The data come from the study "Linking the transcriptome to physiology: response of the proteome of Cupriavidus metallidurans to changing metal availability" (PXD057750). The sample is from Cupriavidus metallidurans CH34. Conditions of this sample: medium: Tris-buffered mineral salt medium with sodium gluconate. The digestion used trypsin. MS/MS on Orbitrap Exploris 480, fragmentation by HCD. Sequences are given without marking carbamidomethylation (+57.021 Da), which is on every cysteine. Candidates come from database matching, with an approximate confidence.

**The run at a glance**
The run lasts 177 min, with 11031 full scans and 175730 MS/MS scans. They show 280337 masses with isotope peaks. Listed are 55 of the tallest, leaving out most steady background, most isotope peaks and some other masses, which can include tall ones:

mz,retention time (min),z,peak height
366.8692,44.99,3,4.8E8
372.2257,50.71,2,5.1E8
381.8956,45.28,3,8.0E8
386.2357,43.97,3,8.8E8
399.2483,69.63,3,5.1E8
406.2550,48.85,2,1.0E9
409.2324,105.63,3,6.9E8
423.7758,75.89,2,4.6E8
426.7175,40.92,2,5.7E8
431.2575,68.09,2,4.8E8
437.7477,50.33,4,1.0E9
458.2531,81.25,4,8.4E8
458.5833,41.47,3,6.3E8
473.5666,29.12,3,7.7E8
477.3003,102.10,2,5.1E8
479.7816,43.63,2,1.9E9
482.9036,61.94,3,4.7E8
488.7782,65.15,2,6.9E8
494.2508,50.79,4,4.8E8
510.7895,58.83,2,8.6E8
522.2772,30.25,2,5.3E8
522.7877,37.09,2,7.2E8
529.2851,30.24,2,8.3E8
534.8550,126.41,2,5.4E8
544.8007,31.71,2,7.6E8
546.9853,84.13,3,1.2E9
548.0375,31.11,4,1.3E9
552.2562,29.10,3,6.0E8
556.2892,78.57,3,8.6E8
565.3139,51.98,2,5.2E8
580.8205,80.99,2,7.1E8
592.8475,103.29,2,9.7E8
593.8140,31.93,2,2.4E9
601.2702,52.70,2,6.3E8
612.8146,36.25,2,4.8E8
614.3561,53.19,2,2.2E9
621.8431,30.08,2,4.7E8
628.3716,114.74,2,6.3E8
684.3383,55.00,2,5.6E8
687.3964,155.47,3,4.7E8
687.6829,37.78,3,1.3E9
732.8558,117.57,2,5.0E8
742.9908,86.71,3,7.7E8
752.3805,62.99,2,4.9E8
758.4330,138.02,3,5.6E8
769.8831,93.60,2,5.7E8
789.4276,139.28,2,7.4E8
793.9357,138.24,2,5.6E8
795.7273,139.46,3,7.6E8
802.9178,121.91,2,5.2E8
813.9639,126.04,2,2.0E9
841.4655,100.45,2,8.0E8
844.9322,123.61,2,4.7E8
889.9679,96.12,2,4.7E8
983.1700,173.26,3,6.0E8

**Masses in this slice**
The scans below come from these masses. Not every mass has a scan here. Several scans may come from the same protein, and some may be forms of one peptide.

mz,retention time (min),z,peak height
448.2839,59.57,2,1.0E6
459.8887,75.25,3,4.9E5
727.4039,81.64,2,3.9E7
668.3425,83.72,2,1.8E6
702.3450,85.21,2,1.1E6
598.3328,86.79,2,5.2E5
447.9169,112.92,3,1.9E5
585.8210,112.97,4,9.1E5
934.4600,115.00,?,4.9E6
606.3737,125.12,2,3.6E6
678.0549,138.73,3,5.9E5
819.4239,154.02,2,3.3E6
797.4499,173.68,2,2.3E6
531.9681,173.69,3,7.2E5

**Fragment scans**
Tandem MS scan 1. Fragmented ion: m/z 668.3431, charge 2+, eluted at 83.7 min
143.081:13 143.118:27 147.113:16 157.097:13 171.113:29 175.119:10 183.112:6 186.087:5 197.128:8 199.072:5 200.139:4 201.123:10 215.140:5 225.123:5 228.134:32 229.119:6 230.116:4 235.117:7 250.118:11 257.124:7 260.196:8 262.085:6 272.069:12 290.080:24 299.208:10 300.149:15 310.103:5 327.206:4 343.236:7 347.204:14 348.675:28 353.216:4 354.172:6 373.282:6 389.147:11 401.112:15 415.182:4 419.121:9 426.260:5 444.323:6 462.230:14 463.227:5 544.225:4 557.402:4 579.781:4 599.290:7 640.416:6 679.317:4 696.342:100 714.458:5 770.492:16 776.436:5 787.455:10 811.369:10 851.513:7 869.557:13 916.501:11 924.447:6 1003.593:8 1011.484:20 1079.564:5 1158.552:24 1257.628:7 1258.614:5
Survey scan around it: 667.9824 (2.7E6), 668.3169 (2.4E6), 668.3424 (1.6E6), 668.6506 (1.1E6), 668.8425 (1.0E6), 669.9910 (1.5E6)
Fragment assignments: 147.113 [y1 +K] | 260.196 [y2 +L] | 373.282 [y3 +L] | 444.323 [y4 +A] | 557.402 [y5 +I] | 787.455 [y7 +DD] | 916.501 [y8 +E] | 1079.564 [y9 +Y] | 143.081 [b2 +AA] | 257.124 [b3 +N]
Peptide call: AANYEDDIALLK
Probability: 90%
Source protein: 3-hydroxyacyl-coa dehydrogenase oxidoreductase protein (Rmet_0386, Q1LRF4)
Apparently also in the isolation window: VAGVECEVFSLDPHDTAR [z=3] - 171.113 [b2] | 175.119 [y1] | 228.134 [b3] | 347.204 [y3] | 462.230 [y4] | 599.290 [y5] | 696.342 [y6] | 811.369 [y7] | 924.447 [y8] | 1011.484 [y9] | 1158.552 [y10] | 1257.628 [y11]

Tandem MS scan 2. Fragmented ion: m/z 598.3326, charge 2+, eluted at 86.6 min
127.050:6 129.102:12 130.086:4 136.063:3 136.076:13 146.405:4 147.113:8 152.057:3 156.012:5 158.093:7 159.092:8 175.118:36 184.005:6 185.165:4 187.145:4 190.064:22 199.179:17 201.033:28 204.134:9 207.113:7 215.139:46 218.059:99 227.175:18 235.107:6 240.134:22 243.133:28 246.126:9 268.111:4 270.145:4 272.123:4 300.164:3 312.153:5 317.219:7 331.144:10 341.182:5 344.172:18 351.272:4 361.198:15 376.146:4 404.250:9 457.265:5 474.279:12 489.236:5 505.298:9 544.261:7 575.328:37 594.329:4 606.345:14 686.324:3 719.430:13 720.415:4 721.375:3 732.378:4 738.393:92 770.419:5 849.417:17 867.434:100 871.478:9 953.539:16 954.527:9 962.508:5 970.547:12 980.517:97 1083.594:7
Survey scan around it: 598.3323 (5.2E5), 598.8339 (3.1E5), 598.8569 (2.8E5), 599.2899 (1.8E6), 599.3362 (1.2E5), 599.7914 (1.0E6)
Fragment assignments: 147.113 [y1 +K] | 204.134 [y2 +G] | 317.219 [y3 +L] | 404.250 [y4 +S] | 505.298 [y5 +T] | 606.345 [y6 +T] | 719.430 [y7 +L] | 953.539 [y9 +SF] | 243.133 [b2 +LE] | 129.102 [y1-H2O] | 130.086 [y1-NH3] | 312.153 [b3-H2O] | 215.139 [a2]
Peptide call: LESFLTTSLGK
Probability: 99%
Source protein: 3-hydroxyacyl-coa dehydrogenase oxidoreductase protein (Rmet_0386, Q1LRF4)
Apparently also in the isolation window: GCLEYTLWR [z=2] - 175.118 [y1] | 218.059 [b2] | 331.144 [b3] | 361.198 [y2] | 474.279 [y3] | 575.328 [y4] | 738.393 [y5] | 867.434 [y6] | 980.517 [y7]

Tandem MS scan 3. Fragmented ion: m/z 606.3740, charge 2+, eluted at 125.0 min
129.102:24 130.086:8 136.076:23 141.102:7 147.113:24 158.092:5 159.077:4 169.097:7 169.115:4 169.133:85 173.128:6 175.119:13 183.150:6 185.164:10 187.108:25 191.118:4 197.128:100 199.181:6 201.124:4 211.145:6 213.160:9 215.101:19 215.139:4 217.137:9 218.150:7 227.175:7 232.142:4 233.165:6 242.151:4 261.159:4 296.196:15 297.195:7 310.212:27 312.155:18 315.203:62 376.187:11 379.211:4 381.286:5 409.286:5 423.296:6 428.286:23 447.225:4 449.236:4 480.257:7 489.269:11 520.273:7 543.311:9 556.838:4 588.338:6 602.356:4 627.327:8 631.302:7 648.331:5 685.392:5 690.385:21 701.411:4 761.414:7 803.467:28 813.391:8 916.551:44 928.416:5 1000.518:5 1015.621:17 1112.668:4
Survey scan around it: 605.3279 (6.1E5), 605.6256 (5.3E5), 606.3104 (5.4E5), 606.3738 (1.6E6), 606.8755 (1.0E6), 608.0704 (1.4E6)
Fragment assignments: 147.113 [y1 +K] | 218.150 [y2 +A] | 315.203 [y3 +P] | 428.286 [y4 +L] | 543.311 [y5 +D] | 690.385 [y6 +F] | 803.467 [y7 +L] | 916.551 [y8 +I] | 1015.621 [y9 +V] | 1112.668 [y10 +P] | 556.838 [y10++] | 197.128 [b2 +VP] | 296.196 [b3 +V] | 409.286 [b4 +I] | 129.102 [y1-H2O] | 130.086 [y1-NH3] | 201.124 [y2-NH3] | 169.133 [a2] | 381.286 [a4] | 141.102 [internal PA-CO] | 169.097 [internal PA] | 183.150 [internal LP-CO] | 185.164 [internal VI-CO] | 199.181 [internal IL-CO] | 211.145 [internal LP] | 213.160 [internal VI] | 227.175 [internal IL] | 233.165 [internal LF-CO] | 261.159 [internal LF] | 310.212 [internal PVI] | 376.187 [internal LFD] | 423.296 [internal PVIL] | 489.269 [internal ILFD] | 685.392 [internal PVILFD]
Peptide call: VPVILFDLPAK
Probability: 99%
Source protein: 3-hydroxyacyl-coa dehydrogenase oxidoreductase protein (Rmet_0386, Q1LRF4)

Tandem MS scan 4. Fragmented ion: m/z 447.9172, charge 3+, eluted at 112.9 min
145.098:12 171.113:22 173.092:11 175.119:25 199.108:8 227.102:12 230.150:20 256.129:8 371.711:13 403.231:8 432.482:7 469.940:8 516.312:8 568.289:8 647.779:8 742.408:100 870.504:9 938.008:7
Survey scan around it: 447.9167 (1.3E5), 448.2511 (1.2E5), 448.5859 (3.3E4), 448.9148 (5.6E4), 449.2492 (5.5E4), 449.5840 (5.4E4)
Fragment assignments: 175.119 [y1 +R] | 403.231 [y3 +LD] | 516.312 [y4 +I] | 742.408 [y6 +PE] | 371.711 [y6++] | 870.504 [y7 +K] | 199.108 [b2 +PT] | 171.113 [a2] | 145.098 [internal TA-CO] | 173.092 [internal TA] | 227.102 [internal PE] | 230.150 [internal TK]
Peptide call: PTATTKPEILDR
Probability: 99%
Source protein: 3-hydroxyacyl-coa dehydrogenase oxidoreductase protein (Rmet_0386, Q1LRF4)

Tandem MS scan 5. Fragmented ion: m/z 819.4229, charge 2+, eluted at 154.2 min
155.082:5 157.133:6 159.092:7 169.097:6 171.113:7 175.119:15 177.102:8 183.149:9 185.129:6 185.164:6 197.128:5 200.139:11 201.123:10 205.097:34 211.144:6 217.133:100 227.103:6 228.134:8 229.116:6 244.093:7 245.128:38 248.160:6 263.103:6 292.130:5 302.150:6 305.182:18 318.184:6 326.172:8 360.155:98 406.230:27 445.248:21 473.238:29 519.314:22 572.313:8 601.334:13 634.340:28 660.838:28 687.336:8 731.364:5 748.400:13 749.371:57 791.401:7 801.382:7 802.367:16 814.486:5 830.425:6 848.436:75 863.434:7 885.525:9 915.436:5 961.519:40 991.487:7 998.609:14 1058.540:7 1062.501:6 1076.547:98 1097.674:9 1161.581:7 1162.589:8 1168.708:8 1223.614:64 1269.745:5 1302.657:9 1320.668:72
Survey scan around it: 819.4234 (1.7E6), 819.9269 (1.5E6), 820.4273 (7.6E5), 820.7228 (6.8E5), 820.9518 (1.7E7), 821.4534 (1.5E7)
Fragment assignments: 248.160 [y2 +TK] | 305.182 [y3 +G] | 406.230 [y4 +T] | 519.314 [y5 +L] | 634.340 [y6 +D] | 749.371 [y7 +D] | 848.436 [y8 +V] | 961.519 [y9 +I] | 1076.547 [y10 +D] | 1223.614 [y11 +F] | 1320.668 [y12 +P] | 660.838 [y12++] | 205.097 [b2 +FG] | 318.184 [b3 +I] | 830.425 [y8-H2O] | 1058.540 [y10-H2O] | 1302.657 [y12-H2O] | 177.102 [a2] | 171.113 [internal GI] | 183.149 [internal IP-CO] | 201.123 [internal DI-CO] | 211.144 [internal IP] | 217.133 [internal PF-CO] | 229.116 [internal DI] | 245.128 [internal PF] | 263.103 [internal FD] | 360.155 [internal PFD] | 473.238 [internal IPFD] | 687.336 [internal PFDIVD]
Peptide call: FGIPFDIVDDLTGTK
Probability: 99%
Source protein: 3-hydroxyacyl-coa dehydrogenase oxidoreductase protein (Rmet_0386, Q1LRF4)

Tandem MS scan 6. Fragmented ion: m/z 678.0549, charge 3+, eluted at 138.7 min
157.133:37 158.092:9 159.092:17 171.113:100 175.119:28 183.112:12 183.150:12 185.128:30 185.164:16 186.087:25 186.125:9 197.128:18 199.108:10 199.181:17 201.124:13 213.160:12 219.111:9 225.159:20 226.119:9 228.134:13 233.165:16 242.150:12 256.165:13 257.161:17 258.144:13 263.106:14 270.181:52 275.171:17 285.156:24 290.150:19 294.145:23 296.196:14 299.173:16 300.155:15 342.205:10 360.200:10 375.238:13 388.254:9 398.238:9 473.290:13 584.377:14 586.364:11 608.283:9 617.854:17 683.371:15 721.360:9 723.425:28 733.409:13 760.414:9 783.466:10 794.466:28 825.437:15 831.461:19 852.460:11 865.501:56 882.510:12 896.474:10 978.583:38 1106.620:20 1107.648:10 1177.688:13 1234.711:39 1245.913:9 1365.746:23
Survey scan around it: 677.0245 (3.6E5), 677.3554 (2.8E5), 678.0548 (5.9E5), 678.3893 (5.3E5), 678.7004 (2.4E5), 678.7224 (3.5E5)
Fragment assignments: 175.119 [y1 +R] | 360.200 [y3 +NA] | 473.290 [y4 +I] | 586.364 [y5 +L] | 723.425 [y6 +H] | 794.466 [y7 +A] | 865.501 [y8 +A] | 978.583 [y9 +I] | 1177.688 [y11 +AQ] | 1234.711 [y12 +G] | 617.854 [y12++] | 1365.746 [y13 +M] | 683.371 [y13++] | 825.437 [y17++] | 171.113 [b2 +VA] | 270.181 [b3 +V] | 158.092 [y1-NH3] | 157.133 [internal IA-CO] | 185.128 [internal IA] | 185.164 [internal VL-CO] | 186.087 [internal NA] | 213.160 [internal VL] | 228.134 [internal IN] | 242.150 [internal QI] | 256.165 [internal IAA] | 285.156 [internal GAGV] | 299.173 [internal INA]
Peptide call: VAVLGAGVMGAQIAAHLINAR
Probability: 99%
Source protein: 3-hydroxyacyl-coa dehydrogenase oxidoreductase protein (Rmet_0386, Q1LRF4)

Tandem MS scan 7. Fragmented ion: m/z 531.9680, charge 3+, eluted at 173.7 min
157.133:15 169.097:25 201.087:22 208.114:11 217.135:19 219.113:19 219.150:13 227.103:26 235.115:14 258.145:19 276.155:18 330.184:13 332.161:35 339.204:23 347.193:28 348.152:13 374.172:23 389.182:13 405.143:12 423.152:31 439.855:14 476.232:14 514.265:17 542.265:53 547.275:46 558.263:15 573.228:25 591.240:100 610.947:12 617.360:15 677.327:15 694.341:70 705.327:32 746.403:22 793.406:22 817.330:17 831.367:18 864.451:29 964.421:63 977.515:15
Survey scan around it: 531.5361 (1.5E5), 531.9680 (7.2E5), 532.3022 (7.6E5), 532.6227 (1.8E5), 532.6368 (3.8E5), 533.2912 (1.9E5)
Fragment assignments: 276.155 [y2 +EK] | 347.193 [y3 +A] | 476.232 [y4 +E] | 547.275 [y5 +A] | 694.341 [y6 +F] | 793.406 [y7 +V] | 864.451 [y8 +A] | 977.515 [y9 +L] | 617.360 [b6] | 258.145 [y2-H2O] | 677.327 [y6-NH3]
Peptide call: VGIFSILAVFAEAEK
Probability: 99%
Source protein: 3-hydroxyacyl-coa dehydrogenase oxidoreductase protein (Rmet_0386, Q1LRF4)

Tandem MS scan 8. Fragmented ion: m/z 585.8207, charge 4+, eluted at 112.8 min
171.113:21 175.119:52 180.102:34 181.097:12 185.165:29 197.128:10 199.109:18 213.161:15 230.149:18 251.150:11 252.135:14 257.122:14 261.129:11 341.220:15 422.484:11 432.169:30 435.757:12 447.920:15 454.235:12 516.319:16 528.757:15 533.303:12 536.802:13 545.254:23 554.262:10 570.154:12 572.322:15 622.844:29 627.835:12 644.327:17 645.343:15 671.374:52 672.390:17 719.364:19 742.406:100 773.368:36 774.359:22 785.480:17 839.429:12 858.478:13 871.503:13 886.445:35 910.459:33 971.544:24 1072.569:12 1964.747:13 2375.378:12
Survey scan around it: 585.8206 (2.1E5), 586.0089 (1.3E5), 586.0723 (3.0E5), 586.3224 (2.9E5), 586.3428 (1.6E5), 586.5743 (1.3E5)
Compared with scan 4, the neutral mass is about 998.52 Da heavier. The peaks in common include that scan's y1, y4 and y6.
Fragment assignments: 175.119 [y1 +R] | 516.319 [y4 +ILD] | 742.406 [y6 +PE] | 435.757 [y7++ +K] | 971.544 [y8 +T] | 536.802 [y9++ +T] | 572.322 [y10++ +A] | 622.844 [y11++ +T] | 671.374 [y12++ +P] | 447.920 [y12+++] | 432.169 [b3 +YMH] | 545.254 [b4 +L] | 644.327 [b5 +V] | 773.368 [b6 +E] | 886.445 [b7 +L] | 171.113 [internal PT-CO] | 181.097 [internal PT-H2O] | 185.165 [internal LV-CO] | 199.109 [internal PT] | 213.161 [internal LV] | 230.149 [internal TK] | 251.150 [internal HL]
Peptide call: YMHLVELIPTATTKPEILDR
Probability: 99%
Source protein: 3-hydroxyacyl-coa dehydrogenase oxidoreductase protein (Rmet_0386, Q1LRF4)

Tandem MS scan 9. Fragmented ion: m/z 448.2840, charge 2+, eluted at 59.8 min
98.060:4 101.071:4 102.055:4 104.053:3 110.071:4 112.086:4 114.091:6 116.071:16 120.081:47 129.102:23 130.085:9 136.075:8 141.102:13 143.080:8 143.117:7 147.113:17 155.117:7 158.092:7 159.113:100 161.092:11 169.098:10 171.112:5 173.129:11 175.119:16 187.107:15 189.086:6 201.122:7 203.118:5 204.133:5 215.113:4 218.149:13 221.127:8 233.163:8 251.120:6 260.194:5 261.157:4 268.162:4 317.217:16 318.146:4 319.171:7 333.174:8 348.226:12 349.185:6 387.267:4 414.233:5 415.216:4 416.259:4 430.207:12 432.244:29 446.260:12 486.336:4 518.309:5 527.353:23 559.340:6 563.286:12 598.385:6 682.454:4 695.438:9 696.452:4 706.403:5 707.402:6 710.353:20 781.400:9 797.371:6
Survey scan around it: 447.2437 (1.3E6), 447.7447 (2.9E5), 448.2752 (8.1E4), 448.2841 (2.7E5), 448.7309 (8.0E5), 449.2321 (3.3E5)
Fragment assignments: 147.113 [y1 +K] | 260.194 [y2 +I] | 317.217 [y3 +G] | 527.353 [y5 +PL] | 598.385 [y6 +A] | 695.438 [y7 +P] | 348.226 [y7++] | 201.122 [b2 +LS] | 129.102 [y1-H2O] | 130.085 [y1-NH3] | 173.129 [a2]
Peptide call: LSPAPLGIK
Probability: 99%
Source protein: 3-hydroxyacyl-coa dehydrogenase oxidoreductase protein (Rmet_0386, Q1LRF4)

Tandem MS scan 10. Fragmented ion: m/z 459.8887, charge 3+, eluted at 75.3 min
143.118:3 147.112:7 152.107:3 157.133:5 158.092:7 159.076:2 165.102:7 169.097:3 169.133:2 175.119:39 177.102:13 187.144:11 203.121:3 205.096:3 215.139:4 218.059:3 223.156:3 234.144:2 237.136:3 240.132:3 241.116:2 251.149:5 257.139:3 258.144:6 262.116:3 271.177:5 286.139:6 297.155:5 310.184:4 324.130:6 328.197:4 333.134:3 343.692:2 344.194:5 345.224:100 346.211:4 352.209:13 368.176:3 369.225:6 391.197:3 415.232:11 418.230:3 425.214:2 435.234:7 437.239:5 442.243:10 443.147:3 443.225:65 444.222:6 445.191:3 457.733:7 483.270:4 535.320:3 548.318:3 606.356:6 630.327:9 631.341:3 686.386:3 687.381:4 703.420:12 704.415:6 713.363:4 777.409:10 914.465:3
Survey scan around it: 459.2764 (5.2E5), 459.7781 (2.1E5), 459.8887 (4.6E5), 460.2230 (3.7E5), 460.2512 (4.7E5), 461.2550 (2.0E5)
Fragment assignments: 175.119 [y1 +R] | 369.225 [y3 +PP] | 483.270 [y4 +N] | 630.327 [y5 +F] | 777.409 [y6 +F] | 914.465 [y7 +H] | 457.733 [y7++] | 158.092 [y1-NH3]
Peptide call: FCGVHFFNPPR
Probability: 98%
Source protein: 3-hydroxyacyl-coa dehydrogenase oxidoreductase protein (Rmet_0386, Q1LRF4)

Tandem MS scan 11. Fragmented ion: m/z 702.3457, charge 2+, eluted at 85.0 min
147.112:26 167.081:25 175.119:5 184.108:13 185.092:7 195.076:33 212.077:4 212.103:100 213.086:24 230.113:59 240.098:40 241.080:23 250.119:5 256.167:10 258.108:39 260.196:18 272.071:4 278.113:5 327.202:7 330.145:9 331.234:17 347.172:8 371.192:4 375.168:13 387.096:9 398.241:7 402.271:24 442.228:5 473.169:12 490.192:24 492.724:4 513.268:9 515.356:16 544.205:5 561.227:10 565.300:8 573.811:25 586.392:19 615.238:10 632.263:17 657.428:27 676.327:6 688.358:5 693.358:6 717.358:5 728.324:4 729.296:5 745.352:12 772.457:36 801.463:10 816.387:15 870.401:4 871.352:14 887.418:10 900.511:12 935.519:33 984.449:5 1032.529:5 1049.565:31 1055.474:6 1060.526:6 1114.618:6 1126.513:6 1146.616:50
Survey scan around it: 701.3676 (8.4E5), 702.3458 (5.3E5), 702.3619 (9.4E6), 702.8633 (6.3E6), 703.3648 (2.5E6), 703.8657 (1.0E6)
Fragment assignments: 175.119 [y1 +R] | 688.358 [y6] | 900.511 [y8 +VI] | 1114.618 [y10 +DV] | 272.071 [b2-H2O] | 387.096 [b3-H2O]
Peptide call: ECDVVIEAIAER
Probability: 45%
Competing matches: none of these 55%
Source protein: 3-hydroxyacyl-coa dehydrogenase oxidoreductase protein (Rmet_0386, Q1LRF4), if the peptide is right
Apparently also in the isolation window: QEPNYDAALAALK [z=2] - 147.112 [y1] | 258.108 [b2] | 260.196 [y2] | 331.234 [y3] | 402.271 [y4] | 515.356 [y5] | 586.392 [y6] | 632.263 [b5] | 657.428 [y7] | 772.457 [y8] | 935.519 [y9] | 1049.565 [y10] | 1146.616 [y11]

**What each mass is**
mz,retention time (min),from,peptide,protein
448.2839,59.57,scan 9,LSPAPLGIK,3-hydroxyacyl-coa dehydrogenase oxidoreductase protein (Q1LRF4)
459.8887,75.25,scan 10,FCGVHFFNPPR,3-hydroxyacyl-coa dehydrogenase oxidoreductase protein (Q1LRF4)
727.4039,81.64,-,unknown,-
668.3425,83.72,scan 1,AANYEDDIALLK,3-hydroxyacyl-coa dehydrogenase oxidoreductase protein (Q1LRF4)
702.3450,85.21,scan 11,ECDVVIEAIAER (only a guess),"3-hydroxyacyl-coa dehydrogenase oxidoreductase protein (Q1LRF4), if the peptide is right"
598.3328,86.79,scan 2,LESFLTTSLGK,3-hydroxyacyl-coa dehydrogenase oxidoreductase protein (Q1LRF4)
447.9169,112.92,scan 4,PTATTKPEILDR,3-hydroxyacyl-coa dehydrogenase oxidoreductase protein (Q1LRF4)
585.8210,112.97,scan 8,YMHLVELIPTATTKPEILDR,3-hydroxyacyl-coa dehydrogenase oxidoreductase protein (Q1LRF4)
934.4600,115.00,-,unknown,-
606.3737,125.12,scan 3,VPVILFDLPAK,3-hydroxyacyl-coa dehydrogenase oxidoreductase protein (Q1LRF4)
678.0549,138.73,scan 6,VAVLGAGVMGAQIAAHLINAR,3-hydroxyacyl-coa dehydrogenase oxidoreductase protein (Q1LRF4)
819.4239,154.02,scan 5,FGIPFDIVDDLTGTK,3-hydroxyacyl-coa dehydrogenase oxidoreductase protein (Q1LRF4)
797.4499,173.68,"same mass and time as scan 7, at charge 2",VGIFSILAVFAEAEK,3-hydroxyacyl-coa dehydrogenase oxidoreductase protein (Q1LRF4)
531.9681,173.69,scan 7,VGIFSILAVFAEAEK,3-hydroxyacyl-coa dehydrogenase oxidoreductase protein (Q1LRF4)

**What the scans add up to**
- Scans 1, 2, 3, 4, 5, 6, 7, 8, 9 and 10: 10 peptides of 3-hydroxyacyl-coa dehydrogenase oxidoreductase protein (Rmet_0386, Q1LRF4). These scans cover residues 9-40, 58-66, 74-85, 142-183 and 199-228 of its 808 residues. Scan 11 may belong here too.